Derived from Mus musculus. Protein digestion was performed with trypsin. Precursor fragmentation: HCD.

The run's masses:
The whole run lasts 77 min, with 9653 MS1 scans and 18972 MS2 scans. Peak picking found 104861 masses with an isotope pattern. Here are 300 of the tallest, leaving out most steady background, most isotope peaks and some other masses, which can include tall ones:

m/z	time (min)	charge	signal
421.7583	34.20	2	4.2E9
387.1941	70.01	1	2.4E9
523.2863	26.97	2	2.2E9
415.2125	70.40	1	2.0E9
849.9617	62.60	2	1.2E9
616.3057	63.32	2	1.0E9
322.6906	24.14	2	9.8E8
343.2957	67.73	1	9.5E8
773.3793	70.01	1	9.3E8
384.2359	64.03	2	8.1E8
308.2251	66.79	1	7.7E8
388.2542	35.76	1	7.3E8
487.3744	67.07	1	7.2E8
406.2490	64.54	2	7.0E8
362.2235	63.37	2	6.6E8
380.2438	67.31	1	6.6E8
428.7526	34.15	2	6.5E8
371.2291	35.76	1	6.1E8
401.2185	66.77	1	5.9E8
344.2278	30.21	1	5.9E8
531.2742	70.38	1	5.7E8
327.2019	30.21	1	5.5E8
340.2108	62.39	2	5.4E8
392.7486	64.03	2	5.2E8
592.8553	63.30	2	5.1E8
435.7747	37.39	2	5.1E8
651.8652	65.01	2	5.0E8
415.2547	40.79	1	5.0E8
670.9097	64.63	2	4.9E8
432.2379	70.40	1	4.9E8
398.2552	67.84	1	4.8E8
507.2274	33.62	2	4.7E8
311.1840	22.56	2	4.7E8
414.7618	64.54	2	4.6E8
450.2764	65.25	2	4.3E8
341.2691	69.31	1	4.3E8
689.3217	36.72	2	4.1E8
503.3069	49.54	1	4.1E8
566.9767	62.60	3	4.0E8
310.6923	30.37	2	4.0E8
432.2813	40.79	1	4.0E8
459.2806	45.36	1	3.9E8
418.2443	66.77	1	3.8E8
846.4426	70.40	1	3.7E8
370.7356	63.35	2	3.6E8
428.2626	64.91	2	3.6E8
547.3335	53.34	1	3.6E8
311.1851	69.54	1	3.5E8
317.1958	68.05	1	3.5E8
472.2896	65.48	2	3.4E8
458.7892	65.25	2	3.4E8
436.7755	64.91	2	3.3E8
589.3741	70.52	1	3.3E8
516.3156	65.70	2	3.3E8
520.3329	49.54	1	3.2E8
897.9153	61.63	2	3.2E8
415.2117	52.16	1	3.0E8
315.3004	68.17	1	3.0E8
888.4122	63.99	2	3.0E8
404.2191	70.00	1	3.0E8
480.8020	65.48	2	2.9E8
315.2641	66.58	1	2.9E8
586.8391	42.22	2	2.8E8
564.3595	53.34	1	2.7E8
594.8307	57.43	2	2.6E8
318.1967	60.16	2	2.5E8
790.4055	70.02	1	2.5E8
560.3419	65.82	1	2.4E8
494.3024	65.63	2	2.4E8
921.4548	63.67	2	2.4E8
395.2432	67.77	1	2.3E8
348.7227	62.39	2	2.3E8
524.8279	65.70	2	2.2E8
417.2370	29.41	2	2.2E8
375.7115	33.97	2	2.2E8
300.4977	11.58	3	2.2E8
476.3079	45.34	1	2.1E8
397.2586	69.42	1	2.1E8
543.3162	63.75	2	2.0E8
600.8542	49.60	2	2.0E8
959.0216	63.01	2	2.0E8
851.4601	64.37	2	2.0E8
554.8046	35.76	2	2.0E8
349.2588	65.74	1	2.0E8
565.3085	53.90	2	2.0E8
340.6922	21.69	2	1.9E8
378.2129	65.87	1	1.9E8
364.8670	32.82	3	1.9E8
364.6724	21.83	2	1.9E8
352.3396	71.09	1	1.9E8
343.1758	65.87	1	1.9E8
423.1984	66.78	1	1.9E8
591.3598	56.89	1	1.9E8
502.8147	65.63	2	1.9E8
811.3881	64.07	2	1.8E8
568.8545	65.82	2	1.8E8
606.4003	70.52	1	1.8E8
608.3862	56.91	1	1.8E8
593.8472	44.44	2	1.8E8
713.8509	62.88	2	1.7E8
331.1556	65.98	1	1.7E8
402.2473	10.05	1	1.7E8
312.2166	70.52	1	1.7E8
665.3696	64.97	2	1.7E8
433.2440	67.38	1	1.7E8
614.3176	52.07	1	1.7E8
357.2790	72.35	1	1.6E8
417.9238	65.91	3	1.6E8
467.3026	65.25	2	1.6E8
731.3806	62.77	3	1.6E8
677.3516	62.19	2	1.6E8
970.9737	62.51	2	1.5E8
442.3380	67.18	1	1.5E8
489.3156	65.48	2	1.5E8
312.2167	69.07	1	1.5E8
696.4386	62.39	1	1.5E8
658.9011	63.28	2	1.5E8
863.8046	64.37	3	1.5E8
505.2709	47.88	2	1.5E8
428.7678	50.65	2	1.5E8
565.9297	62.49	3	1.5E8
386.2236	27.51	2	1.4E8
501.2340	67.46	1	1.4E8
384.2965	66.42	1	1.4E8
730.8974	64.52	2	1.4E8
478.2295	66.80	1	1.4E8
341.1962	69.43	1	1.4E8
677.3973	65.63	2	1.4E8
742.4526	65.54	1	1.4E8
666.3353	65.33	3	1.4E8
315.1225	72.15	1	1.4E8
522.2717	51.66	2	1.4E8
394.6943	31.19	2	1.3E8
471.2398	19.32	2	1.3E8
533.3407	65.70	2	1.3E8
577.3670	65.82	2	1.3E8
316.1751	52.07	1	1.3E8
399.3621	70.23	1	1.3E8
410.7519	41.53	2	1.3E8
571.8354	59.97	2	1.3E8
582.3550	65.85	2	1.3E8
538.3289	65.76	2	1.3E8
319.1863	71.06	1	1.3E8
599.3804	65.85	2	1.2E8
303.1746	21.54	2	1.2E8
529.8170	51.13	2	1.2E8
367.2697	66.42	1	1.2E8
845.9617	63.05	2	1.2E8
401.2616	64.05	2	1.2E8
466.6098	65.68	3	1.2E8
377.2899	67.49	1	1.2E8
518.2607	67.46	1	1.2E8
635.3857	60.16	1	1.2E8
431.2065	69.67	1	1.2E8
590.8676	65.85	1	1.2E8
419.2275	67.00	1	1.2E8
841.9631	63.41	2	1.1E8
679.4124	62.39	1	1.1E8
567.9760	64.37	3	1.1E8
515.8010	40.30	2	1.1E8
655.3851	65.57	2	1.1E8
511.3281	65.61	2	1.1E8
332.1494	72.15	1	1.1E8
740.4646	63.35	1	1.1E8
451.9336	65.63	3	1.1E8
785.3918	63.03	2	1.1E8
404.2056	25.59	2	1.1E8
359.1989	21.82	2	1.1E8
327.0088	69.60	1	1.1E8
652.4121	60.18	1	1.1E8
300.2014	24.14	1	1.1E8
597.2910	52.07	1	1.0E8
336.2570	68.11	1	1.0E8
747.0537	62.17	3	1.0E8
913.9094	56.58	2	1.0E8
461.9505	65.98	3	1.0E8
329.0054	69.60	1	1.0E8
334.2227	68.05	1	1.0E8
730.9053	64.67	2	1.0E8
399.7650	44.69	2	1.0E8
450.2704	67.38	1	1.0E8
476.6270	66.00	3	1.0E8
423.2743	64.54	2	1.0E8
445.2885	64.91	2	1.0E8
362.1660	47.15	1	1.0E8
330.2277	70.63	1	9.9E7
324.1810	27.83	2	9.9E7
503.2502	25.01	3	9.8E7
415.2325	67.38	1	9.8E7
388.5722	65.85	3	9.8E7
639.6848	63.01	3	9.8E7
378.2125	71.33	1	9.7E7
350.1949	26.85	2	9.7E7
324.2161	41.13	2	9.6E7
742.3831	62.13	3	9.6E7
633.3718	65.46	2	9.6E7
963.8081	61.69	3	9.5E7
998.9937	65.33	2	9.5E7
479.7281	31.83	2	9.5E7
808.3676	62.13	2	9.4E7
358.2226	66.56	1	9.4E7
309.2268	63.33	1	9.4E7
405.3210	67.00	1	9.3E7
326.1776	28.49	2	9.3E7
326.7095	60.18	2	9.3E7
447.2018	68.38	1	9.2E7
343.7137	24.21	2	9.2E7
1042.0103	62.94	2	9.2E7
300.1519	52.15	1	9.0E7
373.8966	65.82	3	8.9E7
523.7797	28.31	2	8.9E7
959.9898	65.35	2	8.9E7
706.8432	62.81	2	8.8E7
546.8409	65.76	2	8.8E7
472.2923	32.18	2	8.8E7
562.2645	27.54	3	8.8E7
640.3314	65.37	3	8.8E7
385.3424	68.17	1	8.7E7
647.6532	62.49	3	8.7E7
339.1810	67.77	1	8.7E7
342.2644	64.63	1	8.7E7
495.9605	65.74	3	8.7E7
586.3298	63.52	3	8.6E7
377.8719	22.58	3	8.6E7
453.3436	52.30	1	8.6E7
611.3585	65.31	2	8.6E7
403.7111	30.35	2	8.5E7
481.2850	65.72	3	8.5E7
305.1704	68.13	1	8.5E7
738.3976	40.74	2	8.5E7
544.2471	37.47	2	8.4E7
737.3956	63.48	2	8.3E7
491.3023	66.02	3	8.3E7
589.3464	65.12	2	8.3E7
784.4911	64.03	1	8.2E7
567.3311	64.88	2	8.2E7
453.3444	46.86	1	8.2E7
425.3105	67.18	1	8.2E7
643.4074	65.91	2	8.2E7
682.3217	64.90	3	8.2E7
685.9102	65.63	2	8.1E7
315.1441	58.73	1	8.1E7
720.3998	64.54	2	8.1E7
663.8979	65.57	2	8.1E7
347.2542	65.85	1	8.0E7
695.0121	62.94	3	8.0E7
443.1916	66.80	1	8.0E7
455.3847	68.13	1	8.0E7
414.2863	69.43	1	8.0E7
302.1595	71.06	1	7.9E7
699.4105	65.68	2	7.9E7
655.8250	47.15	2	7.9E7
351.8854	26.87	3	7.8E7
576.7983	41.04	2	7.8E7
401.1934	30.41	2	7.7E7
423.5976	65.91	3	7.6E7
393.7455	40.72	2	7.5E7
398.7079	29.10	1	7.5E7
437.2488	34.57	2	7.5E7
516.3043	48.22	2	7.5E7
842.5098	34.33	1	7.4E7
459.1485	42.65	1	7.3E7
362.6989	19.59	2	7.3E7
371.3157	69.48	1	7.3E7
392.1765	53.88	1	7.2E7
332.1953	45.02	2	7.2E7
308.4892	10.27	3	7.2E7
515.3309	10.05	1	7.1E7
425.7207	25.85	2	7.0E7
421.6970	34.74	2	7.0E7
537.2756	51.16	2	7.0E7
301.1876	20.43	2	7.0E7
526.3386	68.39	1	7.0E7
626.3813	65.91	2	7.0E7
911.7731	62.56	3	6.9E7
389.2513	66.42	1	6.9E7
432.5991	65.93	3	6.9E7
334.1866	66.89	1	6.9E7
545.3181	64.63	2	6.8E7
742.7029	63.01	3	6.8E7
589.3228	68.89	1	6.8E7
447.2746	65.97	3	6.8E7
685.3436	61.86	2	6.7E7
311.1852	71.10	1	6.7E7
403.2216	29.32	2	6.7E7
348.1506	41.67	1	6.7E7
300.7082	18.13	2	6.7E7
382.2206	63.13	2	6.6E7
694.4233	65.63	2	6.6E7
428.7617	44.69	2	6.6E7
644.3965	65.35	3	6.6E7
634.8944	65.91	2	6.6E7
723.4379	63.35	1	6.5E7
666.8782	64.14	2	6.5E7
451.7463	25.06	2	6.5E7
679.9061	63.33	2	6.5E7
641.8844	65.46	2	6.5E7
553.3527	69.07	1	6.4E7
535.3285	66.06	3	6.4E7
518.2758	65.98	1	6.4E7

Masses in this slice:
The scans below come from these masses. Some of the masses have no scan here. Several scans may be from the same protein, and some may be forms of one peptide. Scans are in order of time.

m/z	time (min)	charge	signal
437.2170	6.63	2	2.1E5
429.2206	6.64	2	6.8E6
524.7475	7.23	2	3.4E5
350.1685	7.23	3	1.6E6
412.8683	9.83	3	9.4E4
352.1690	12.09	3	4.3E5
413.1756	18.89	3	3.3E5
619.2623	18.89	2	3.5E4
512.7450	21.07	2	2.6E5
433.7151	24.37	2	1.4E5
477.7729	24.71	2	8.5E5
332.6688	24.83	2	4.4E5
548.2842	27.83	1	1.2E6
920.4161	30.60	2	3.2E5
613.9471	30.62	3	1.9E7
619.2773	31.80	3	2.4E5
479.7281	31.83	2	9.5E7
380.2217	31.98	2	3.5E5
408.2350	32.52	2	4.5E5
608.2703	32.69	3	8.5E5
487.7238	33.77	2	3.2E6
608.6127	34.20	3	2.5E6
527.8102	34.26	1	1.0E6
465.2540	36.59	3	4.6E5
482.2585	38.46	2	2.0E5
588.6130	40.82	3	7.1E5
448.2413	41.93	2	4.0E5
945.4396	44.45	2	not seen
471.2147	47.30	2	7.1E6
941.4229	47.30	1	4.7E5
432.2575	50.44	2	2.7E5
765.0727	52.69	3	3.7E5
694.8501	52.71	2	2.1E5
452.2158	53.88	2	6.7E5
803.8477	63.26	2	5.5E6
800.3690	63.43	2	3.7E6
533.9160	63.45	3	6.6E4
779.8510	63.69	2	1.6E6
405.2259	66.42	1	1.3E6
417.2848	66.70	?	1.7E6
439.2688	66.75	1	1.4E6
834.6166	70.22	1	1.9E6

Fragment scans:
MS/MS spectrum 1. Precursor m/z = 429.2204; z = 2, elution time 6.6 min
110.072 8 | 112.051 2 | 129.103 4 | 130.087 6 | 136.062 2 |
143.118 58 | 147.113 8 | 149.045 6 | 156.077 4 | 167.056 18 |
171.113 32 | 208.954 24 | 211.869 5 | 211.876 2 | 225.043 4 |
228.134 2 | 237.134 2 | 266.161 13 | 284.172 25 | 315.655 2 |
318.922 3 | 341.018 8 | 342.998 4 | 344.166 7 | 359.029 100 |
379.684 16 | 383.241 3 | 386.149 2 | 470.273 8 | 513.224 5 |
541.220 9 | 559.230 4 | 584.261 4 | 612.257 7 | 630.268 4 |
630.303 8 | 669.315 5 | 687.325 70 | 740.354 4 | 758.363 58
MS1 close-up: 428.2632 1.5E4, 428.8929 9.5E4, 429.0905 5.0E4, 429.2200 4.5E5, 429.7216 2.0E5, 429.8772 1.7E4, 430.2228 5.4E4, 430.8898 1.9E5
Putative IDs:
* VAGC[+57.0215]SVHK (very high, 99%)
Explained peaks: 687.325 y6, 758.363 y7, 143.118 a2, 171.113 b2, 284.172 y2, 379.684 y7^2+, 266.161 y2-H2O, 110.072 imm H, 147.113 y1, 470.273 y4, 630.303 y5, 344.166 y6^2+, 130.087 y1-NH3, 669.315 y6-H2O, 740.354 y7-H2O, 129.103 y1-H2O, 383.241 y3, 228.134 b3, 315.655 y5^2+, 237.134 internal VH

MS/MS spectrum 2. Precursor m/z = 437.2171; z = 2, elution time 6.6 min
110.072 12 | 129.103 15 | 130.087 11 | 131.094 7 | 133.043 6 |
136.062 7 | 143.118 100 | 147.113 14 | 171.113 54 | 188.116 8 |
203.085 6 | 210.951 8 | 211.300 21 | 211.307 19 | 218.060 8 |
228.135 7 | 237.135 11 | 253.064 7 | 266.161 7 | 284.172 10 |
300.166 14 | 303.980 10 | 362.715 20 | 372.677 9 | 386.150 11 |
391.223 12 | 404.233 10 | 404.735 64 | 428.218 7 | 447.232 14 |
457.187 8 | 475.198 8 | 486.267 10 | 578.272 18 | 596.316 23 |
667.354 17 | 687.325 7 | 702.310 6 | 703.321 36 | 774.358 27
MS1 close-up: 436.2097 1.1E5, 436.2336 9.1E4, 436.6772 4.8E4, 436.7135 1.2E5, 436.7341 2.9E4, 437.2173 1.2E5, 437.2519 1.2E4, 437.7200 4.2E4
Against scan 1, this peptide measures about 15.99 Da heavier. Recurring here: scan 1's b2, b3 and y1. Moved by the same mass: that scan's y2 to 300.166, y4 to 486.267, y6 to 703.321, y7 to 774.358.
Putative IDs:
* VAGC[+57.0215]SVH[+15.9949]K (moderate, 65%)
Explained peaks: 143.118 a2, 171.113 b2, 703.321 y6, 774.358 y7, 129.103 y1-H2O, 300.166 y2, 147.113 y1, 110.072 imm H, 130.087 y1-NH3, 486.267 y4, 457.187 b5-H2O, 218.060 internal GC[+57.0215], 475.198 b5, 228.135 b3, 133.043 imm C(cam)

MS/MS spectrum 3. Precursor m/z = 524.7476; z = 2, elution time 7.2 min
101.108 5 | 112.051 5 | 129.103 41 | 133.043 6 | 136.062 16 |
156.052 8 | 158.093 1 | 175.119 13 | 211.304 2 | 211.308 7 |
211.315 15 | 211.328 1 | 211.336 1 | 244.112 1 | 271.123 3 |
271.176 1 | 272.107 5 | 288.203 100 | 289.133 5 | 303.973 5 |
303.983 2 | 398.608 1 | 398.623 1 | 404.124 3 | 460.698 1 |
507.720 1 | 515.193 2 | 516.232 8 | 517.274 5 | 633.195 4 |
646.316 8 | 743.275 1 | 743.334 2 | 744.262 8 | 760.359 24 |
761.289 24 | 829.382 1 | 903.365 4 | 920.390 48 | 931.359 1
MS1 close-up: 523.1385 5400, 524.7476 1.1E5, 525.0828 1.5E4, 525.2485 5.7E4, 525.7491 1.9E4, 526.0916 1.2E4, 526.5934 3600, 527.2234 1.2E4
Putative IDs:
* KC[+57.0215]NENDIR (very high, 99%)
Explained peaks: 288.203 y2, 920.390 y7, 760.359 y6, 761.289 b6, 175.119 y1, 646.316 y5, 744.262 b6-NH3, 516.232 precursor-NH3^2+, 133.043 imm C(cam), 272.107 b2-NH3, 101.108 a1, 517.274 y4, 289.133 b2, 903.365 y7-NH3, 271.123 b2-H2O, 404.124 internal C[+57.0215]NE, 743.334 y6-NH3, 515.193 b4-NH3, 158.093 y1-NH3, 271.176 y2-NH3, 743.275 b6-H2O, 460.698 y7^2+

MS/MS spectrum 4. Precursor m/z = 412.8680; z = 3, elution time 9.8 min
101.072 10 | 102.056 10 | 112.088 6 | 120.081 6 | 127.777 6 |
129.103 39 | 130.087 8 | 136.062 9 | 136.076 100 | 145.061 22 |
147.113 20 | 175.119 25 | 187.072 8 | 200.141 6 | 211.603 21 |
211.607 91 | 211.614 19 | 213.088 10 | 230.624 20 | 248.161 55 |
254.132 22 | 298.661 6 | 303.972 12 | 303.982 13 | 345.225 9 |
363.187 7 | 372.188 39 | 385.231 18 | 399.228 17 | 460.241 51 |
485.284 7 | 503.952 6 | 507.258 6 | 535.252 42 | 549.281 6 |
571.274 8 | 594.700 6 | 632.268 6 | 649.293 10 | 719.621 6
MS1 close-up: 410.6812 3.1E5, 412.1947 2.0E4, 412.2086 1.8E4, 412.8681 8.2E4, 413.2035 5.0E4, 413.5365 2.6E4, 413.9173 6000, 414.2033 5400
Putative IDs:
* KADGYNQPDTK (very high, 99%)
Explained peaks: 136.076 imm Y, 248.161 y2, 460.241 y4, 535.252 b5, 372.188 b4, 129.103 y1-H2O, 147.113 y1, 230.624 y4^2+, 213.088 internal PD, 101.072 imm Q, 649.293 b6, 571.274 y5-NH3, 130.087 y1-NH3, 187.072 internal AD, 363.187 y3, 632.268 b6-NH3, 200.141 b2, 507.258 a5

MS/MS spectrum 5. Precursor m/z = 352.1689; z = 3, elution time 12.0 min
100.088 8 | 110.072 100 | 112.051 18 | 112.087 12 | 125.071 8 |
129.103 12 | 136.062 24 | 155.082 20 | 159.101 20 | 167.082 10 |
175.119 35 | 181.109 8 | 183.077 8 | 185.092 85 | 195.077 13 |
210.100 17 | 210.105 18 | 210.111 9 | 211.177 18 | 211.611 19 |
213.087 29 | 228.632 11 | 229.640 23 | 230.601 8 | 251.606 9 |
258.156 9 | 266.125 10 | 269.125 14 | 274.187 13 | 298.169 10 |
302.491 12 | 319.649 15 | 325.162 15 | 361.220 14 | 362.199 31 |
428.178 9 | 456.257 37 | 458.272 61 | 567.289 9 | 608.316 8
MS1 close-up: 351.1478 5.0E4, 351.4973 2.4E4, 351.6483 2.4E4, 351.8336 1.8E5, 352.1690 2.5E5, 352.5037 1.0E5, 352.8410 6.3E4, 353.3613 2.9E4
Putative IDs: no confident match

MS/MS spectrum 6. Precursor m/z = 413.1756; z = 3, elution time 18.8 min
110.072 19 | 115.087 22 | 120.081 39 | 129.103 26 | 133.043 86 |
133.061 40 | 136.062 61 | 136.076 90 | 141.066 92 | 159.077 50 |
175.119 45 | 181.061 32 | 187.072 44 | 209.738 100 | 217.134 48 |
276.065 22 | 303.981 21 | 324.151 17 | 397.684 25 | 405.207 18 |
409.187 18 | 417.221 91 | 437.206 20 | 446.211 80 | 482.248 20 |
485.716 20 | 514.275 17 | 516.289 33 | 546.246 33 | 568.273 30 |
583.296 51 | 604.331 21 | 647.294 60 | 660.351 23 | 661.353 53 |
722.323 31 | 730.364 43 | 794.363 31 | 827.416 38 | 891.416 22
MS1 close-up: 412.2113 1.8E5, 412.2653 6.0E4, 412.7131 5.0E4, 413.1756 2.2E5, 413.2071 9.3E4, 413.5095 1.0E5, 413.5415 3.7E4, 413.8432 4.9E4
Putative IDs:
* ADC[+57.0215]PFTHM[+15.9949]SR (very high, 99%)
Explained peaks: 133.043 imm C(cam), 446.211 y7^2+, 647.294 y5, 583.296 y5-CH4SO, 159.077 a2, 175.119 y1, 187.072 b2, 730.364 y6-CH4SO, 120.081 imm F, 827.416 y7-CH4SO, 546.246 y4, 794.363 y6, 397.684 y6^2+, 891.416 y7, 482.248 y4-CH4SO, 437.206 y7-H2O^2+, 110.072 imm H, 409.187 y3, 324.151 y5^2+

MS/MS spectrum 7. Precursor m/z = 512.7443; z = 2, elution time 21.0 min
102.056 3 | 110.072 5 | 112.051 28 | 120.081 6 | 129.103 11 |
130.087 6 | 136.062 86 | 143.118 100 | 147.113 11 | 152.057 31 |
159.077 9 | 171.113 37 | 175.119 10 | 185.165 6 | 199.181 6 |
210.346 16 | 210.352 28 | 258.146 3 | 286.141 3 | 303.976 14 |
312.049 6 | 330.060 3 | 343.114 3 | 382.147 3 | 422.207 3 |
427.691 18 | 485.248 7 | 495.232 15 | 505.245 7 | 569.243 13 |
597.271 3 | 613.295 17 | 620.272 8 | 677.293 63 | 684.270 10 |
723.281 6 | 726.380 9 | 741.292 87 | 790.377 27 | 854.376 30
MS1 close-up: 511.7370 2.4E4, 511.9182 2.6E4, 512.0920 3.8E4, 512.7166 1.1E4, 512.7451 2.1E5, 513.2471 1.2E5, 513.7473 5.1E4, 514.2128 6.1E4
Putative IDs:
* GIIGDM[+15.9949]M[+15.9949]QK (very high, 99%)
Explained peaks: 143.118 a2, 741.292 y6, 677.293 y6-CH4SO, 171.113 b2, 854.376 y7, 790.377 y7-CH4SO, 427.691 y7^2+, 569.243 y4, 147.113 y1, 129.103 y1-H2O, 684.270 y5, 620.272 y5-CH4SO, 505.245 y4-CH4SO, 130.087 y1-NH3, 723.281 y6-H2O, 258.146 y2-NH3, 286.141 internal IGD, 422.207 y3

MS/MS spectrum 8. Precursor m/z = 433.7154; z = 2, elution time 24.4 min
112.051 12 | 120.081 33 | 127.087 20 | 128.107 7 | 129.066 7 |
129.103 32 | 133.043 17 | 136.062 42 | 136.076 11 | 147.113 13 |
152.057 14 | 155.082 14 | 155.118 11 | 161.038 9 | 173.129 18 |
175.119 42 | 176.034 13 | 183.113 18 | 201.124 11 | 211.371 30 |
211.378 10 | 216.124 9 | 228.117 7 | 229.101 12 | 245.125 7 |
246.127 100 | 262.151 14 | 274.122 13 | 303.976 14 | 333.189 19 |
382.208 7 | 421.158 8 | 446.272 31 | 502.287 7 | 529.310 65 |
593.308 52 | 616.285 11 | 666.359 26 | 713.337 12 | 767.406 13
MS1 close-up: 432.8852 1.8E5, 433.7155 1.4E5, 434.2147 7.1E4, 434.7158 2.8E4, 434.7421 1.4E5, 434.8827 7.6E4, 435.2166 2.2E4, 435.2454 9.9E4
Putative IDs:
* C[+57.0215]IM[+15.9949]LASR (very high, 98%)
Explained peaks: 246.127 a2, 529.310 y5-CH4SO, 593.308 y5, 175.119 y1, 446.272 y4, 333.189 y3, 133.043 a1, 262.151 y2, 274.122 b2, 421.158 b3, 245.125 y2-NH3

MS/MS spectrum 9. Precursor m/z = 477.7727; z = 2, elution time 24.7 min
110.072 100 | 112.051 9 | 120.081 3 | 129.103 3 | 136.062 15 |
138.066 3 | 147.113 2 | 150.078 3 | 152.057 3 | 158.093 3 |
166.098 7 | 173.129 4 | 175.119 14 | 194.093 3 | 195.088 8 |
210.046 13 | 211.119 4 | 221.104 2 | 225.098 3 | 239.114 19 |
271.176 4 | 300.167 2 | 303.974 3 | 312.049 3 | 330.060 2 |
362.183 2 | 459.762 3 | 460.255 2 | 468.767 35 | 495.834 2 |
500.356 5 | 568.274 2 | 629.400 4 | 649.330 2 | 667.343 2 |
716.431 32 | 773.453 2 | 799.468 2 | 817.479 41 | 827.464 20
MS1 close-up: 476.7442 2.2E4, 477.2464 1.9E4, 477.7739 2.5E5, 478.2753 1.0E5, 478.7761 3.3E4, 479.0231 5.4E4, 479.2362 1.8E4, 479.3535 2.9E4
Putative IDs:
* HTSELVLR (very high, 99%)
Explained peaks: 110.072 imm H, 817.479 y7, 468.767 precursor-H2O^2+, 716.431 y6, 239.114 b2, 175.119 y1, 500.356 y4, 629.400 y5, 211.119 a2, 271.176 y2-NH3, 158.093 y1-NH3, 221.104 b2-H2O, 799.468 y7-H2O, 649.330 b6-H2O, 568.274 b5, 667.343 b6

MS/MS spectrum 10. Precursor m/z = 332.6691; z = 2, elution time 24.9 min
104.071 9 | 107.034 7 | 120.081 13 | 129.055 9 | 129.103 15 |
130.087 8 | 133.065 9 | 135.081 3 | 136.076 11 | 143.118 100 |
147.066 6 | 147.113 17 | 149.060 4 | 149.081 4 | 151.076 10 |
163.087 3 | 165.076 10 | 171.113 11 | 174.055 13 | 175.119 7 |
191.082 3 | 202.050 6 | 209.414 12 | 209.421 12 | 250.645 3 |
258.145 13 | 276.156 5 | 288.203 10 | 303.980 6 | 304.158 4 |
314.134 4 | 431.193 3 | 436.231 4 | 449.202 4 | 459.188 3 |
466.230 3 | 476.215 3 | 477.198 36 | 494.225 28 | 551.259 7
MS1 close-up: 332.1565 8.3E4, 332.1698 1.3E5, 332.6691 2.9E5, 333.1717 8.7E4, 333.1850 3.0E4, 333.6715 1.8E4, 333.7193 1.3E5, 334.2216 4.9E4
Putative IDs: not identified

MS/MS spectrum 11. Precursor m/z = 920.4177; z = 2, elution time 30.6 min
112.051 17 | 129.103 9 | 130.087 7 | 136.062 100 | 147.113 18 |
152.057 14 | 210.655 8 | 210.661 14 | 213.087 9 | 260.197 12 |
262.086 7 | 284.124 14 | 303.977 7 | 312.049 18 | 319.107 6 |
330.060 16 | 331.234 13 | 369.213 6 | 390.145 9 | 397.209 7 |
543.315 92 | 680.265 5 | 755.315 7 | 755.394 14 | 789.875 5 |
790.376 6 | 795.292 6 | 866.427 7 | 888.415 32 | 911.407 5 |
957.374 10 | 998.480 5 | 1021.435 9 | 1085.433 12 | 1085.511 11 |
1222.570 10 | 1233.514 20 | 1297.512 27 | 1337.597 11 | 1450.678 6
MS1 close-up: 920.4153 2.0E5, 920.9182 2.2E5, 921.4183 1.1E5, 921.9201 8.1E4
Putative IDs:
* M[+15.9949]NGALDHSDQPDPDAIK (very high, 99%)
Explained peaks: 543.315 y5, 888.415 precursor-CH4SO^2+, 1297.512 b12, 1233.514 b12-CH4SO, 147.113 y1, 755.394 y7, 284.124 internal PDA, 331.234 y3, 260.197 y2, 1085.433 b10, 1337.597 y12, 1085.511 y10, 1222.570 y11, 957.374 b9, 1021.435 b10-CH4SO, 390.145 b4, 129.103 y1-H2O, 213.087 internal PD, 262.086 b2, 397.209 internal PDAI, 130.087 y1-NH3, 866.427 y8-NH3, 755.315 b7, 319.107 b3, 790.376 y15^2+ isotope, 1450.678 y13, 789.875 y15^2+, 911.407 precursor-H2O^2+, 998.480 y9

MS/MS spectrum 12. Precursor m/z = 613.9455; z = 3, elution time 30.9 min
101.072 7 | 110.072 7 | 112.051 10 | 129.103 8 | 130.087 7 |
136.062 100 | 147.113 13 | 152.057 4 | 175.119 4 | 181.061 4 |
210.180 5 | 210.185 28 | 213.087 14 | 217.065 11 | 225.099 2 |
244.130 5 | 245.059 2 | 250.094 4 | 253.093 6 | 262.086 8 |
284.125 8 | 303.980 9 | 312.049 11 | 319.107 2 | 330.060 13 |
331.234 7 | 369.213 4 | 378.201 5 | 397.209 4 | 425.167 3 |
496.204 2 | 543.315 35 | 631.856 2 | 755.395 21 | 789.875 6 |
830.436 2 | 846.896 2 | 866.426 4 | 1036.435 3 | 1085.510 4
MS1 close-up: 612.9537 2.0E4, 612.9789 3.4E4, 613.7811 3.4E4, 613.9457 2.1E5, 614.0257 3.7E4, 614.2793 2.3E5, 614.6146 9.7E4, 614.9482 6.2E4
The same neutral mass as scan 11, at another charge and at about the same time. The peaks in common include that scan's b2, b3, y1, y3, y5, y7, y10 and y15^2+.
Putative IDs:
* M[+15.9949]NGALDHSDQPDPDAIK (very high, 99%)
Explained peaks: 543.315 y5, 755.395 y7, 147.113 y1, 129.103 y1-H2O, 284.125 internal PDA, 262.086 b2, 130.087 y1-NH3, 101.072 imm Q, 331.234 y3, 110.072 imm H, 789.875 y15^2+, 378.201 y7^2+, 866.426 y8-NH3, 397.209 internal PDAI, 1085.510 y10, 425.167 internal PDPD, 846.896 y16^2+, 245.059 b2-NH3, 496.204 internal PDPDA, 319.107 b3

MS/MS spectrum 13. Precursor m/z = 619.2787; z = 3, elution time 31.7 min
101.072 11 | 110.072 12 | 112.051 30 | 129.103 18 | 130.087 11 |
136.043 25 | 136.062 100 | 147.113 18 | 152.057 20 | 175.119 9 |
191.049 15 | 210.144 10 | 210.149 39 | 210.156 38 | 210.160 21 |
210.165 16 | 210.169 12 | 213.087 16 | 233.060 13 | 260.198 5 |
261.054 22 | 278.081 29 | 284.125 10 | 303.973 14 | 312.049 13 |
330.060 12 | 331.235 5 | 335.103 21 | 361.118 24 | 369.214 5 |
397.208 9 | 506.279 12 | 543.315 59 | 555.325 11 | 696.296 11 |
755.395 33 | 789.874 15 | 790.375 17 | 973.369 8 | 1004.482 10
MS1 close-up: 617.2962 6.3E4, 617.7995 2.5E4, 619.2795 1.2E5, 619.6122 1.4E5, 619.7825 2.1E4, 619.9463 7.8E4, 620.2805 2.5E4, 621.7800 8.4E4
Relative to scan 11, this peptide measures about 15.99 Da heavier. The peaks in common include that scan's y1, y2, y3, y5, y7 and y15^2+. Moved by the same mass: scan 11's b2 to 278.081, b3 to 335.103, b9 to 973.369.
Putative IDs:
* M[+31.9898]NGALDHSDQPDPDAIK (high, 85%)
Explained peaks: 543.315 y5, 755.395 y7, 278.081 b2, 136.043 a1, 261.054 b2-NH3, 335.103 b3, 147.113 y1, 129.103 y1-H2O, 790.375 y15^2+ isotope, 789.874 y15^2+, 110.072 imm H, 101.072 imm Q, 130.087 y1-NH3, 284.125 internal PDA, 397.208 internal PDAI, 973.369 b9, 260.198 y2, 331.235 y3

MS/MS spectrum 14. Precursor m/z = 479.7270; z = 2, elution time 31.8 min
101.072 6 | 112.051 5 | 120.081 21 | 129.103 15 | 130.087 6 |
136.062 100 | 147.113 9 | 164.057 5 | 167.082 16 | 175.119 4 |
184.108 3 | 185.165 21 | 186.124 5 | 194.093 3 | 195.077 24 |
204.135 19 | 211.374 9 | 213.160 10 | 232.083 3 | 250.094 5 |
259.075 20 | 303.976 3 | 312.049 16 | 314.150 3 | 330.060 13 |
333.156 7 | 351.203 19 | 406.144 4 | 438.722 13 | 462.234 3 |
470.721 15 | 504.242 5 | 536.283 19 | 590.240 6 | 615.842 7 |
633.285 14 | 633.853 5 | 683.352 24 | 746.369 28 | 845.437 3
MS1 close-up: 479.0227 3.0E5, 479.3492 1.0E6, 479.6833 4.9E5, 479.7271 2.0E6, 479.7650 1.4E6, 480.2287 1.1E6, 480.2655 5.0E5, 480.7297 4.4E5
Putative IDs:
* QM[+15.9949]FGQFGK (very high, 99%)
Explained peaks: 683.352 y6, 120.081 imm F, 259.075 b2-NH3, 204.135 y2, 351.203 y3, 536.283 y5, 129.103 y1-H2O, 470.721 precursor-H2O^2+, 147.113 y1, 333.156 internal FGQ, 590.240 b5-H2O, 130.087 y1-NH3, 101.072 a1, 186.124 y2-H2O, 406.144 b3-NH3, 462.234 y4-NH3

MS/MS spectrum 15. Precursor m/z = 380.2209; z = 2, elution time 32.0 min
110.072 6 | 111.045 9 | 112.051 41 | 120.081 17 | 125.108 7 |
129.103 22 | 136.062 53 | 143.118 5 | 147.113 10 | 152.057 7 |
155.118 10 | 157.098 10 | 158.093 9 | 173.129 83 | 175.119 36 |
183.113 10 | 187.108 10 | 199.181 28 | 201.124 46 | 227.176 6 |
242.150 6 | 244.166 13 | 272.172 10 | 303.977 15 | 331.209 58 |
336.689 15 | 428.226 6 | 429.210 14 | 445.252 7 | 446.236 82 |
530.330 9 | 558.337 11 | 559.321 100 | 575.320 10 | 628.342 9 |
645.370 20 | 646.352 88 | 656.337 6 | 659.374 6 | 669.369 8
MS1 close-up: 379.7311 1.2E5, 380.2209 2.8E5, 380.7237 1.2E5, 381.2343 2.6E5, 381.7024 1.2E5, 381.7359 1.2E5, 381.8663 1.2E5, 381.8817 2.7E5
Putative IDs: no reliable match

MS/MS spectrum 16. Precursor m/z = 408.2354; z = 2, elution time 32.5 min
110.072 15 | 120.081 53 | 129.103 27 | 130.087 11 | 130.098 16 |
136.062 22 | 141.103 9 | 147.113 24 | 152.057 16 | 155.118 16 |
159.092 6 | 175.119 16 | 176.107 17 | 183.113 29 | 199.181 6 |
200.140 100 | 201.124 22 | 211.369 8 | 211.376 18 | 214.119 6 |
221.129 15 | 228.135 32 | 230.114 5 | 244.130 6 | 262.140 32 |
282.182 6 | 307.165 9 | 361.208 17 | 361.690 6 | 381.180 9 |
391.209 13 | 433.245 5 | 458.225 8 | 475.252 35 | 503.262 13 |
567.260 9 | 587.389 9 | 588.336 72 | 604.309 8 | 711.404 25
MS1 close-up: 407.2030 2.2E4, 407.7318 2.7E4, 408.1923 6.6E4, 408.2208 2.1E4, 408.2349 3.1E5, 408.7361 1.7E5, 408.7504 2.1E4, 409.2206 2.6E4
Putative IDs:
* NLLNVDK (very high, 99%)
Explained peaks: 200.140 a2, 588.336 y5, 475.252 y4, 262.140 y2, 228.135 b2, 129.103 y1-H2O, 147.113 y1, 361.208 y3, 130.087 y1-NH3, 458.225 y4-NH3, 244.130 y2-H2O, 214.119 internal NV

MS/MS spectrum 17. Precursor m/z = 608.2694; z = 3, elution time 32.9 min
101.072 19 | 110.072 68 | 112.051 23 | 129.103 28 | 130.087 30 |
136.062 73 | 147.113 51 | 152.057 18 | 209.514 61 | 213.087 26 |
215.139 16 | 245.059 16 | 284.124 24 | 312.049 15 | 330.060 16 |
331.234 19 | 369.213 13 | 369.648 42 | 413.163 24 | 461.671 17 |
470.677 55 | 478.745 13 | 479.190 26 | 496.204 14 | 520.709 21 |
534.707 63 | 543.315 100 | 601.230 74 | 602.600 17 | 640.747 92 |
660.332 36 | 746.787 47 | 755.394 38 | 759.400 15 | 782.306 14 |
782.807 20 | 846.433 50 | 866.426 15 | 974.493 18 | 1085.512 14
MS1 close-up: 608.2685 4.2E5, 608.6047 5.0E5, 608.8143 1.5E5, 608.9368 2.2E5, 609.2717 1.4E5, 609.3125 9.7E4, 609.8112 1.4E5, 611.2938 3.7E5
Relative to scan 12, the neutral mass is about 17.03 Da lighter. Shared peaks include scan 12's y1, y3, y5, y7 and y10. Shifted by that mass: scan 12's b2 to 245.059.
Putative IDs:
* M[+15.9949]N[-17.0265]GALDHSDQPDPDAIK (moderate, 70%)
Explained peaks: 543.315 y5, 640.747 b12^2+, 601.230 b6, 110.072 imm H, 534.707 b10^2+, 470.677 b9^2+, 147.113 y1, 746.787 b14^2+, 369.648 b7^2+, 755.394 y7, 130.087 y1-NH3, 129.103 y1-H2O, 213.087 internal PD, 284.124 internal PDA, 413.163 b8^2+, 782.807 b15^2+ isotope, 101.072 imm Q, 331.234 y3, 461.671 b9-H2O^2+, 602.600 precursor-NH3^3+, 245.059 b2, 866.426 y8-NH3, 496.204 internal PDPDA, 782.306 b15^2+, 1085.512 y10

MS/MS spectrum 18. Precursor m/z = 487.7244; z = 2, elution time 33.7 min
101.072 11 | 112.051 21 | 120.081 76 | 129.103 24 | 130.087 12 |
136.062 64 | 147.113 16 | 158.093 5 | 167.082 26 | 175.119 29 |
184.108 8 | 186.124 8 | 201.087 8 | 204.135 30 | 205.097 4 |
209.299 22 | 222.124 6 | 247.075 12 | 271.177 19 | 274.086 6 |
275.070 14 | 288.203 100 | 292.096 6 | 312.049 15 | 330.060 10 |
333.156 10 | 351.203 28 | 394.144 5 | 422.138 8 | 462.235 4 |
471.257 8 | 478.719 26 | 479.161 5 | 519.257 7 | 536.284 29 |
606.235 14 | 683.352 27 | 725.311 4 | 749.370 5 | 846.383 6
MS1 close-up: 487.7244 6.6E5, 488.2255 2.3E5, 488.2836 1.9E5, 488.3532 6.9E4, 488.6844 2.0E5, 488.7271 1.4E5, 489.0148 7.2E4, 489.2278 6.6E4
Relative to scan 14, the neutral mass is about 15.99 Da heavier. Recurring here: that scan's y1, y2, y3, y5 and y6.
Putative IDs:
* QM[+31.9898]FGQFGK (high, 90%)
Explained peaks: 120.081 imm F, 204.135 y2, 536.284 y5, 351.203 y3, 683.352 y6, 478.719 precursor-H2O^2+, 129.103 y1-H2O, 147.113 y1, 606.235 b5-H2O, 275.070 b2-NH3, 130.087 y1-NH3, 101.072 a1, 333.156 internal FGQ, 422.138 b3-NH3, 186.124 y2-H2O, 519.257 y5-NH3, 274.086 b2-H2O, 846.383 y7, 292.096 b2, 479.161 b4-NH3, 462.235 y4-NH3, 205.097 internal FG

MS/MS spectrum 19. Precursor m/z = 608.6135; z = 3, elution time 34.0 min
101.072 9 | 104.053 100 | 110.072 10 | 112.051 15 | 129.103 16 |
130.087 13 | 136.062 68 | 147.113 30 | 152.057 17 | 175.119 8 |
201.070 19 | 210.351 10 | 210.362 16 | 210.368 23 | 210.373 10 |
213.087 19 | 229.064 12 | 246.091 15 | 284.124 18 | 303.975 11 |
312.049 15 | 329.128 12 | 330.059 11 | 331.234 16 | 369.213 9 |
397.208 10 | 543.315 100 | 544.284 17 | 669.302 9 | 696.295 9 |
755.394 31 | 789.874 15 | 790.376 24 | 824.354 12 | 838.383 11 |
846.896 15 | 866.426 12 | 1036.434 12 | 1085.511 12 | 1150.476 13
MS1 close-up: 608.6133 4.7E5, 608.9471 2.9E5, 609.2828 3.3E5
Compared with scan 12, this peptide measures about 16.00 Da lighter. The peaks in common include that scan's y1, y3, y5, y7, y10, y15^2+ and y16^2+. Shifted by that mass: scan 12's b2 to 246.091.
Putative IDs:
* MNGALDHSDQPDPDAIK (very high, 99%)
Explained peaks: 543.315 y5, 104.053 imm M, 755.394 y7, 147.113 y1, 790.376 y15^2+ isotope, 213.087 internal PD, 284.124 internal PDA, 129.103 y1-H2O, 331.234 y3, 846.896 y16^2+, 246.091 b2, 789.874 y15^2+, 130.087 y1-NH3, 866.426 y8-NH3, 1085.511 y10, 229.064 b2-NH3, 838.383 y16-NH3^2+, 110.072 imm H, 397.208 internal PDAI, 669.302 y12^2+, 101.072 imm Q

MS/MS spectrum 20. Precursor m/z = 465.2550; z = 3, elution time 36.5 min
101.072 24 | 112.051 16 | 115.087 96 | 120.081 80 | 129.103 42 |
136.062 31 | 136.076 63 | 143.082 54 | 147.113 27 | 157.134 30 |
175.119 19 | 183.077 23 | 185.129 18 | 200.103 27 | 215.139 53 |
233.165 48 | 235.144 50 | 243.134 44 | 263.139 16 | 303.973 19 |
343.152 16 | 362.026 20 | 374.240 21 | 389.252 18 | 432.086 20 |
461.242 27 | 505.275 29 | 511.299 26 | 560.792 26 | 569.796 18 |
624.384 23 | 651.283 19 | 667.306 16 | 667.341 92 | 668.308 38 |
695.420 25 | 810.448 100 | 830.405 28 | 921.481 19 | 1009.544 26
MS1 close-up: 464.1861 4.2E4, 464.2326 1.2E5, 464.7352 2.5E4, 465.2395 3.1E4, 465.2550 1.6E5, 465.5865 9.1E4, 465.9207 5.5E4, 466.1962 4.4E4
Putative IDs:
* AALEAQN[+0.9840]ALHNIK (very high, 99%)
Explained peaks: 810.448 y7, 115.087 a2, 143.082 b2, 129.103 y1-H2O, 505.275 y9^2+, 147.113 y1, 461.242 y8-NH3^2+, 511.299 y4, 1009.544 y9, 560.792 y10-H2O^2+, 695.420 y6, 101.072 imm Q, 624.384 y5, 374.240 y3, 921.481 y8-NH3, 569.796 y10^2+

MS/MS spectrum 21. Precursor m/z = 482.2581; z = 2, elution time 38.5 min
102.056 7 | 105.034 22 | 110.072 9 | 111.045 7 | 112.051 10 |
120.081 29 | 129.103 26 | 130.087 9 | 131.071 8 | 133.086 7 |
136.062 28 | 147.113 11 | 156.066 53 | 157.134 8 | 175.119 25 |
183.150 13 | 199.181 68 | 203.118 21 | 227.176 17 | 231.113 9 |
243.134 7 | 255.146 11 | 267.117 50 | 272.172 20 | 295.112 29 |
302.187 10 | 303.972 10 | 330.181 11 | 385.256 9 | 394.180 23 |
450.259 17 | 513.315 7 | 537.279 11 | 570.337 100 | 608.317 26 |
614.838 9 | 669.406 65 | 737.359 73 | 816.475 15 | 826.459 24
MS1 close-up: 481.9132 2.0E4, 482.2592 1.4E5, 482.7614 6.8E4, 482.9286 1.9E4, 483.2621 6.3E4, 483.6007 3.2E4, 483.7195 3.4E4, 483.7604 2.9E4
Putative IDs:
* M[+15.9949]FVGQIPR (very high, 99%)
Explained peaks: 570.337 y5, 669.406 y6, 267.117 a2, 120.081 imm F, 295.112 b2, 175.119 y1, 394.180 b3, 272.172 y2, 450.259 precursor-CH4SO^2+, 816.475 y7, 255.146 y2-NH3, 330.181 b3-CH4SO, 385.256 y3, 231.113 b2-CH4SO, 513.315 y4

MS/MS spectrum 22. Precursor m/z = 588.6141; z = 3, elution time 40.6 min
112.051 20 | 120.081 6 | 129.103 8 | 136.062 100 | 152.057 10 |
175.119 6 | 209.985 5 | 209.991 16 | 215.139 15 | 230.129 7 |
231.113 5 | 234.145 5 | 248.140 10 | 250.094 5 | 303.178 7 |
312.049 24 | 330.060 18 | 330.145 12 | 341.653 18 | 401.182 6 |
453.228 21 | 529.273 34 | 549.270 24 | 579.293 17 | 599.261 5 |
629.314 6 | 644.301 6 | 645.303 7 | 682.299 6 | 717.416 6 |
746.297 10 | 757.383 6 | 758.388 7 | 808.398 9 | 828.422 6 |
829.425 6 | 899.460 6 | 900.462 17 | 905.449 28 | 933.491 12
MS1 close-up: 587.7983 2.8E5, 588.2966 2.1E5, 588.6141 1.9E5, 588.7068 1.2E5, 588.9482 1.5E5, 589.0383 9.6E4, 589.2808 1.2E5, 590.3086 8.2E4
Putative IDs:
* GGHM[+15.9949]SLM[+15.9949]LPGYNQAAGK (high, 90%)
Explained peaks: 905.449 y9, 453.228 y9^2+, 746.297 b7, 808.398 y8, 129.103 y1-H2O, 682.299 b7-CH4SO, 599.261 b6
Looks chimeric with: QFAALDPEQR, charge 2, m/z 587.80; its peaks: 175.119 y1, 303.178 y2, 529.273 y4, 644.301 y5, 757.383 y6, 828.422 y7, 899.460 y8

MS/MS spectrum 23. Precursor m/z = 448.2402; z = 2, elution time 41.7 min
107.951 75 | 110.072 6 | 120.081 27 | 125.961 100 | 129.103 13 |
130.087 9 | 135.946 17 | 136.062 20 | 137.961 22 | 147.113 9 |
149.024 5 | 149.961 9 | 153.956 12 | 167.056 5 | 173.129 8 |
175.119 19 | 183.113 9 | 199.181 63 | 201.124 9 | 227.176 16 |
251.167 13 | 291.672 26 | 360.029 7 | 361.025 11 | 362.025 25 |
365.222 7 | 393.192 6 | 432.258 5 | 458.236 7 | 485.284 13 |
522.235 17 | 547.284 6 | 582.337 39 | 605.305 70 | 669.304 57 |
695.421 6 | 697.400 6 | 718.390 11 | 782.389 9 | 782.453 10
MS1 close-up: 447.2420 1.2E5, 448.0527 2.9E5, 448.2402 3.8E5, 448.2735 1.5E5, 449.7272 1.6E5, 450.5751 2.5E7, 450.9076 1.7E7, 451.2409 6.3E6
Putative IDs:
* LLFEM[+15.9949]AR (very high, 99%)
Explained peaks: 605.305 y5-CH4SO, 199.181 a2, 669.304 y5, 120.081 imm F, 175.119 y1, 522.235 y4, 227.176 b2, 718.390 y6-CH4SO, 782.389 y6, 458.236 y4-CH4SO, 393.192 y3

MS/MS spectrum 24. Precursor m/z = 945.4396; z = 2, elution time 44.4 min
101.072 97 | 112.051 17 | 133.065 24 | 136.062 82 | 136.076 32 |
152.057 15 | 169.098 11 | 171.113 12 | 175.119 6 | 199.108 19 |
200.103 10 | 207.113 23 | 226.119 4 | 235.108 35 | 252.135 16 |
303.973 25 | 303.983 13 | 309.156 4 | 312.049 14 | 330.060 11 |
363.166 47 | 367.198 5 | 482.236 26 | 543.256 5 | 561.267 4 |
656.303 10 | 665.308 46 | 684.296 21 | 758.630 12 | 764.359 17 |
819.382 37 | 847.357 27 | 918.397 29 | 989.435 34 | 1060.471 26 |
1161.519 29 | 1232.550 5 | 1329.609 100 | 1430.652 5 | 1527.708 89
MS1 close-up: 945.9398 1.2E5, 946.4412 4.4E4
Putative IDs:
* YAQPTPATAAAYSDSYGR (very high, 99%)
Explained peaks: 1329.609 y13, 101.072 imm Q, 1527.708 y15, 363.166 b3, 665.308 y13^2+, 819.382 y16-H2O^2+, 235.108 b2, 989.435 y9, 136.076 imm Y, 1161.519 y11, 918.397 y8, 847.357 y7, 1060.471 y10, 482.236 y4, 207.113 a2, 684.296 y6, 199.108 internal PT, 764.359 y15^2+, 171.113 internal PT-CO, 169.098 internal PA, 656.303 y13-H2O^2+, 200.103 internal AQ, 175.119 y1, 1232.550 y12, 1430.652 y14, 367.198 internal PTPA, 543.256 b5-H2O, 226.119 internal QP, 561.267 b5

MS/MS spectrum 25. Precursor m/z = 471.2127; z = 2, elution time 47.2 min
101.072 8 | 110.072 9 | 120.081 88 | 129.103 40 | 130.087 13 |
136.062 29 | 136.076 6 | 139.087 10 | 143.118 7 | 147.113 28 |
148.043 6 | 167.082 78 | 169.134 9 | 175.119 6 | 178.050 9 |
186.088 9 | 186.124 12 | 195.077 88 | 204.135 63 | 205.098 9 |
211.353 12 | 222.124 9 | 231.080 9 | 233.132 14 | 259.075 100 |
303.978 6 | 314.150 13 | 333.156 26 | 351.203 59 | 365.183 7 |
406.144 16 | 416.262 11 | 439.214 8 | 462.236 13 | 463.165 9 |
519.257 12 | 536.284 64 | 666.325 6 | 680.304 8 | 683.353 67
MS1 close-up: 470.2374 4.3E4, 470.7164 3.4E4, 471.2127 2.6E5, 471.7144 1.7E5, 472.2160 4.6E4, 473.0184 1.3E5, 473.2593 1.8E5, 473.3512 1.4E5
Relative to scan 14, this peptide measures about 17.03 Da lighter. Recurring here: that scan's y1, y2, y3, y5 and y6.
Putative IDs:
* [-17.0265]-QM[+15.9949]FGQFGK (very high, 99%)
Explained peaks: 259.075 b2, 120.081 imm F, 195.077 b2-CH4SO, 683.353 y6, 536.284 y5, 204.135 y2, 351.203 y3, 129.103 y1-H2O, 147.113 y1, 333.156 internal FGQ, 406.144 b3, 462.236 y4-NH3, 130.087 y1-NH3, 519.257 y5-NH3, 186.124 y2-H2O, 205.098 internal FG, 231.080 a2, 186.088 internal GQ, 463.165 b4, 101.072 imm Q, 439.214 precursor-CH4SO^2+, 666.325 y6-NH3

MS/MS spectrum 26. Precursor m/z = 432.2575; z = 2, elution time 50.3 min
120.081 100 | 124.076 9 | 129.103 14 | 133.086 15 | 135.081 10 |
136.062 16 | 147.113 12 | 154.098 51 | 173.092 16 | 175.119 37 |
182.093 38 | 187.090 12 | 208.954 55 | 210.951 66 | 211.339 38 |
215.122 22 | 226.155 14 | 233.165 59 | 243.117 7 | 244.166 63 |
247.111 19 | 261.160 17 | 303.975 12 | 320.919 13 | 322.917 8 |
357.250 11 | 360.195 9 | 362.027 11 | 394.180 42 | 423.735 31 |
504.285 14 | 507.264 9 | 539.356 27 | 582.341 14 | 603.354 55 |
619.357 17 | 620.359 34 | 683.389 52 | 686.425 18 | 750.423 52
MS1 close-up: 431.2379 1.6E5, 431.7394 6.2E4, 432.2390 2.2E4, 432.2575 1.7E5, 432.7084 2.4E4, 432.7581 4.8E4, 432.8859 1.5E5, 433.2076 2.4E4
Putative IDs:
* IFVM[+15.9949]IPK (very high, 99%)
Explained peaks: 120.081 imm F, 244.166 y2, 233.165 a2, 603.354 y5, 750.423 y6, 394.180 internal FVM[+15.9949], 539.356 y5-CH4SO, 247.111 internal VM[+15.9949], 686.425 y6-CH4SO, 261.160 b2, 129.103 y1-H2O, 504.285 y4, 226.155 y2-H2O, 147.113 y1, 357.250 y3, 507.264 b4, 360.195 internal VM[+15.9949]I

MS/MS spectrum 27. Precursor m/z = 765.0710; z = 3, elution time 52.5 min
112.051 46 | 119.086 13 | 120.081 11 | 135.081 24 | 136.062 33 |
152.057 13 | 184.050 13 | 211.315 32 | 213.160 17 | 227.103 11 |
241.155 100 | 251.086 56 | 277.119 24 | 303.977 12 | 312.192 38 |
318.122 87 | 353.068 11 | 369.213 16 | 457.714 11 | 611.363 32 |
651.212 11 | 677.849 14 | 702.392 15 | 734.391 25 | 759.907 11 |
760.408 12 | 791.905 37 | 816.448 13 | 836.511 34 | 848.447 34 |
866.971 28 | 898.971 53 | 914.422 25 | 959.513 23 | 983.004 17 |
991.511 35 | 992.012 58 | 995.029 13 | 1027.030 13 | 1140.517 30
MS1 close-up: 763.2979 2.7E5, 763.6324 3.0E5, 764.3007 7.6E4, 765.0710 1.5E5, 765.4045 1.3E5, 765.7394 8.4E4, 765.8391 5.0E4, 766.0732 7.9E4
Putative IDs:
* [+27.9949]-VLAGQTLDINM[+15.9949]AGEPKPNRPK (high, 85%)
Explained peaks: 241.155 b2, 992.012 y18^2+ isotope, 898.971 y16^2+, 312.192 b3, 791.905 y14^2+, 991.511 y18^2+, 848.447 y15^2+, 836.511 y7, 611.363 y5, 866.971 y16-CH4SO^2+, 734.391 y13^2+, 959.513 y18-CH4SO^2+, 213.160 a2, 983.004 y18-NH3^2+, 369.213 b4, 702.392 y13-CH4SO^2+, 677.849 y12^2+, 1027.030 y19^2+, 816.448 y15-CH4SO^2+, 995.029 y19-CH4SO^2+, 760.408 y14-CH4SO^2+ isotope, 227.103 internal EP, 759.907 y14-CH4SO^2+

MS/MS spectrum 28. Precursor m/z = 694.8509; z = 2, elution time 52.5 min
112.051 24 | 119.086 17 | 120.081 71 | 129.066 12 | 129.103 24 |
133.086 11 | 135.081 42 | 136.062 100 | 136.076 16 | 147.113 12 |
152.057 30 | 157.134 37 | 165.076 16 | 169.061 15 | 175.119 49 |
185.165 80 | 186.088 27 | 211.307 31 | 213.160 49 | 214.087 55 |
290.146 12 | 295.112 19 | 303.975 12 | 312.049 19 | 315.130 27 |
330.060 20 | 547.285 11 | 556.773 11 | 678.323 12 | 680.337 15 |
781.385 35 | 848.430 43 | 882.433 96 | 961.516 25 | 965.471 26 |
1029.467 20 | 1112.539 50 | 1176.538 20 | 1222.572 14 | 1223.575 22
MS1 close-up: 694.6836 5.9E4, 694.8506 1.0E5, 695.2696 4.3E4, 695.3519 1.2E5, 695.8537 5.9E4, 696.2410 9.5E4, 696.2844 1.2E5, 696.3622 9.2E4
Putative IDs:
* IVFM[+15.9949]TTNYIDR (very high, 99%)
Explained peaks: 882.433 y7, 185.165 a2, 120.081 imm F, 1112.539 y9-CH4SO, 213.160 b2, 175.119 y1, 781.385 y6, 965.471 y8-CH4SO, 1029.467 y8, 1176.538 y9, 136.076 imm Y, 680.337 y5, 290.146 y2

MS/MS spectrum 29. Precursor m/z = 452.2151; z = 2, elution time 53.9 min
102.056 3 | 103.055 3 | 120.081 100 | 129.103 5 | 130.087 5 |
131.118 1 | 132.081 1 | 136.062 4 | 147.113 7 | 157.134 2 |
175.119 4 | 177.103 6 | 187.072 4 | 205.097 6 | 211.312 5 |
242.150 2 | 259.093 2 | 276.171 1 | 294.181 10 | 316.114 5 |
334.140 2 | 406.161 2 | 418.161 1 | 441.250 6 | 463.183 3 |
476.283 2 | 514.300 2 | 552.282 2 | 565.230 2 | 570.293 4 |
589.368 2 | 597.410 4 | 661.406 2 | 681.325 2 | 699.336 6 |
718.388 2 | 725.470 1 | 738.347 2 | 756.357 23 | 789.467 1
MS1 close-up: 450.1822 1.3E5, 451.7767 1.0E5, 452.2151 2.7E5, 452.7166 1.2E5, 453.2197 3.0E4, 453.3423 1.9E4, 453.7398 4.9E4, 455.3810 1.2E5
Putative IDs:
* FGEEFFK (very high, 99%)
Explained peaks: 120.081 imm F, 756.357 y6, 294.181 y2, 147.113 y1, 177.103 a2, 441.250 y3, 205.097 b2, 699.336 y5, 129.103 y1-H2O, 316.114 internal GEE, 130.087 y1-NH3, 187.072 internal GE, 570.293 y4, 463.183 b4, 102.056 imm E, 552.282 y4-H2O, 406.161 internal EEF, 334.140 b3, 681.325 y5-H2O, 738.347 y6-H2O, 259.093 internal EE, 276.171 y2-H2O

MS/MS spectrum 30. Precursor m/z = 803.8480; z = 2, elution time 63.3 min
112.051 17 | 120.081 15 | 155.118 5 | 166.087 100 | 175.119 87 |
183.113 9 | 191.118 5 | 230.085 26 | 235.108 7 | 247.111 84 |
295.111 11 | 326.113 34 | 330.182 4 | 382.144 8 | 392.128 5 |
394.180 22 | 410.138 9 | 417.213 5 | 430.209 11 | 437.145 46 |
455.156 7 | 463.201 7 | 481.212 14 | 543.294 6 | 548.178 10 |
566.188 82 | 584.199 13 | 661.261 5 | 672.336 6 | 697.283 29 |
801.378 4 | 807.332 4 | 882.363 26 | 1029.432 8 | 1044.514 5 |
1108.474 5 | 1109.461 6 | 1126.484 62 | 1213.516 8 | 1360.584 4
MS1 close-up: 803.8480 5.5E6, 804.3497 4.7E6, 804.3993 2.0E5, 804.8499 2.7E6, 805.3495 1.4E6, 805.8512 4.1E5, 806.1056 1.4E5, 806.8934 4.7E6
Putative IDs:
* VM[+15.9949]FSPFGQIEEC[+47.9847]R (high, 90%)
Explained peaks: 175.119 y1, 247.111 b2, 566.188 y4-H2O, 1126.484 y9, 437.145 y3-H2O, 326.113 y2, 697.283 y5, 882.363 y7, 394.180 b3, 120.081 imm F, 481.212 b4, 584.199 y4, 295.111 internal M[+15.9949]F, 430.209 internal PFGQ, 183.113 b2-CH4SO, 1213.516 y10, 1029.432 y8, 382.144 internal M[+15.9949]FS, 455.156 y3, 235.108 internal FS, 463.201 b4-H2O, 543.294 internal PFGQI, 672.336 internal PFGQIE, 1109.461 y9-NH3, 417.213 b4-CH4SO, 1108.474 y9-H2O, 330.182 b3-CH4SO, 807.332 y6-H2O, 1360.584 y11

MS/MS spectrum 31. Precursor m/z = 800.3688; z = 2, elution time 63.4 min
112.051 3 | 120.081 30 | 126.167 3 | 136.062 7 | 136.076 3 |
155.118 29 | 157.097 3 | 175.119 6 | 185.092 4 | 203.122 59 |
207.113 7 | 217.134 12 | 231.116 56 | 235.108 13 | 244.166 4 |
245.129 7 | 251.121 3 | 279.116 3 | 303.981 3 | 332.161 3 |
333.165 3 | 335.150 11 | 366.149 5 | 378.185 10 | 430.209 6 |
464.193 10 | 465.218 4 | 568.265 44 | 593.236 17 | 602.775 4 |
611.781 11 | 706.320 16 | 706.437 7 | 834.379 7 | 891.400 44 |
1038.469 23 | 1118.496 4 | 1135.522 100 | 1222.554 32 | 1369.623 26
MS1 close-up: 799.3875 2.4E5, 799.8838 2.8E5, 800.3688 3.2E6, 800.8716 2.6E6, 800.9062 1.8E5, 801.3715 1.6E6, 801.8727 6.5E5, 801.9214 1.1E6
Putative IDs:
* VMFSPFGQIEEC[+57.0215]R (very high, 99%)
Explained peaks: 1135.522 y9, 203.122 a2, 231.116 b2, 891.400 y7, 568.265 y9^2+, 1222.554 y10, 120.081 imm F, 1369.623 y11, 1038.469 y8, 593.236 y4, 706.320 y5, 235.108 internal FS, 217.134 internal PF-CO, 335.150 y2, 611.781 y10^2+, 378.185 b3, 464.193 y3, 834.379 y6, 245.129 internal PF, 207.113 internal FS-CO, 175.119 y1, 430.209 internal PFGQ, 366.149 internal MFS, 465.218 b4, 185.092 internal SP, 1118.496 y9-NH3, 602.775 y10-H2O^2+, 157.097 internal SP-CO, 332.161 internal FSP, 279.116 internal MF, 251.121 internal MF-CO

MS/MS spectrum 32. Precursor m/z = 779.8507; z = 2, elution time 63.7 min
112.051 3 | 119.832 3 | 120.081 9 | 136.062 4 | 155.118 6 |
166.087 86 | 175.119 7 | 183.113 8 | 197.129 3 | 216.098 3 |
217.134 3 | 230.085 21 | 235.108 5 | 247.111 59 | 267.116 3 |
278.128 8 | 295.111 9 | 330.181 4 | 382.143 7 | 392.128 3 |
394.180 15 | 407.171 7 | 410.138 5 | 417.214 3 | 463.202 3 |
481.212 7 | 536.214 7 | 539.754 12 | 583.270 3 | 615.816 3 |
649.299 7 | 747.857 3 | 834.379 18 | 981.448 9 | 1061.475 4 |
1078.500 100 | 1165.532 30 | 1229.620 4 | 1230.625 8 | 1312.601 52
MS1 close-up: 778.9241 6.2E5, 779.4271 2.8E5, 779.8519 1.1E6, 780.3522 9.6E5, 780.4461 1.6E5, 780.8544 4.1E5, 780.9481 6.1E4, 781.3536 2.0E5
Compared with scan 30, the neutral mass is about 47.99 Da lighter. Shared peaks include scan 30's b2, b3, b4 and y1. Shifted by that mass: scan 30's y3 to 407.171, y4 to 536.214, y5 to 649.299, y7 to 834.379, y8 to 981.448.
Putative IDs:
* VM[+15.9949]FSPFGQIEECR (high, 90%)
Explained peaks: 1078.500 y9, 247.111 b2, 1312.601 y11, 1165.532 y10, 834.379 y7, 394.180 b3, 539.754 y9^2+, 120.081 imm F, 295.111 internal M[+15.9949]F, 981.448 y8, 278.128 y2, 183.113 b2-CH4SO, 536.214 y4, 649.299 y5, 481.212 b4, 407.171 y3, 175.119 y1, 382.143 internal M[+15.9949]FS, 235.108 internal FS, 330.181 b3-CH4SO, 1061.475 y9-NH3, 583.270 y10^2+, 267.116 internal M[+15.9949]F-CO, 463.202 b4-H2O, 417.214 b4-CH4SO, 747.857 precursor-CH4SO^2+

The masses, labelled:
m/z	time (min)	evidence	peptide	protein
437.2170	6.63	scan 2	VAGC[+57.0215]SVH[+15.9949]K (uncertain)	Raly, if the peptide is right
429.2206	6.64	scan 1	VAGC[+57.0215]SVHK	Raly
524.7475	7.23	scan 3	KC[+57.0215]NENDIR	Celf2
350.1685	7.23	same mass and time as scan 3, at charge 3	KC[+57.0215]NENDIR	Celf2
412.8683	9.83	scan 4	KADGYNQPDTK	Syncrip
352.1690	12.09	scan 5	no label	-
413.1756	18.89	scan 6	ADC[+57.0215]PFTHM[+15.9949]SR	Zc3h14
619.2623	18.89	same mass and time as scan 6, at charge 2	ADC[+57.0215]PFTHM[+15.9949]SR	Zc3h14
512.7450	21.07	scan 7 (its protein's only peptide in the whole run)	GIIGDM[+15.9949]M[+15.9949]QK	Cuedc2 (rests on one peptide)
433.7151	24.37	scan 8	C[+57.0215]IM[+15.9949]LASR	Wdr7 (or a close relative)
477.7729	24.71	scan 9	HTSELVLR	Rbm45
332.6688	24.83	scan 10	no label	-
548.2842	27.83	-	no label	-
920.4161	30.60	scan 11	M[+15.9949]NGALDHSDQPDPDAIK	Celf2
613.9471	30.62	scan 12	M[+15.9949]NGALDHSDQPDPDAIK	Celf2
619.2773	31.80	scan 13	M[+31.9898]NGALDHSDQPDPDAIK	Celf2
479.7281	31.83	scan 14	QM[+15.9949]FGQFGK	Rbfox1 (or a close relative)
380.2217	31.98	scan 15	no label	-
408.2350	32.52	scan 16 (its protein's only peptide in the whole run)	NLLNVDK	Dock10 (rests on one peptide)
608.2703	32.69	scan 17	M[+15.9949]N[-17.0265]GALDHSDQPDPDAIK (uncertain)	Celf2, if the peptide is right
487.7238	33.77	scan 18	QM[+31.9898]FGQFGK	Rbfox1 (or a close relative)
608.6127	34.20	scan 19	MNGALDHSDQPDPDAIK	Celf2
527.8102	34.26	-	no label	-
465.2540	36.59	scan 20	AALEAQN[+0.9840]ALHNIK	Celf2
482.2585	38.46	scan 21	M[+15.9949]FVGQIPR	Celf2
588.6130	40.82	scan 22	GGHM[+15.9949]SLM[+15.9949]LPGYNQAAGK	Wdr7
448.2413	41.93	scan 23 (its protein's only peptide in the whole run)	LLFEM[+15.9949]AR	Katnal1 (or a close relative) (rests on one peptide)
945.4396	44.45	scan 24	YAQPTPATAAAYSDSYGR	Rbfox1
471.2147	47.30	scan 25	[-17.0265]-QM[+15.9949]FGQFGK	Rbfox1 (or a close relative)
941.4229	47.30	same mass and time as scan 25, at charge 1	[-17.0265]-QM[+15.9949]FGQFGK	Rbfox1 (or a close relative)
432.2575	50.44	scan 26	IFVM[+15.9949]IPK	Rbm45
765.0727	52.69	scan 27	[+27.9949]-VLAGQTLDINM[+15.9949]AGEPKPNRPK	Raly
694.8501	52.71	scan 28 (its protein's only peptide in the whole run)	IVFM[+15.9949]TTNYIDR	Bcs1l (rests on one peptide)
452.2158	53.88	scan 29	FGEEFFK	Gucy1a2
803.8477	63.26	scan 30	VM[+15.9949]FSPFGQIEEC[+47.9847]R	Celf2
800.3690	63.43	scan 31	VMFSPFGQIEEC[+57.0215]R	Celf2
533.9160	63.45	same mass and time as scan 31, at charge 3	VMFSPFGQIEEC[+57.0215]R	Celf2
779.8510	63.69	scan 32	VM[+15.9949]FSPFGQIEECR	Celf2
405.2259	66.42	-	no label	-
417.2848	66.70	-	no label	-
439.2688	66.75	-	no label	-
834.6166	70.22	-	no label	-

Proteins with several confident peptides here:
- Scans 1 and 27: 2 peptides of RNA-binding protein Raly (Raly, Q64012). These scans cover residues 48-55 and 79-99 of its 312 residues. Scan 2 may belong here too.
- Scans 3, 11, 12, 13, 19, 20, 21, 30, 31 and 32: 5 peptides of CUGBP Elav-like family member 2 (Celf2, Q9Z0H4). These scans cover residues 25-49, 95-107 and 142-162 of its 508 residues. Scan 17 may belong here too.
- Scans 8 and 22: 2 peptides of WD repeat-containing protein 7 (Wdr7, Q920I9). These scans cover residues 552-558 and 841-857 of its 1489 residues. 1 of the peptides could also come from a close relative.
- Scans 9 and 26: 2 peptides of RNA-binding protein 45 (Rbm45, Q8BHN5). These scans cover residues 35-42 and 123-129 of its 476 residues.
- Scans 14, 18, 24 and 25: 2 peptides of RNA binding protein fox-1 homolog 1 (Rbfox1, Q9JJ43). These scans cover residues 134-141 and 317-334 of its 396 residues. 1 of the peptides could also come from a close relative.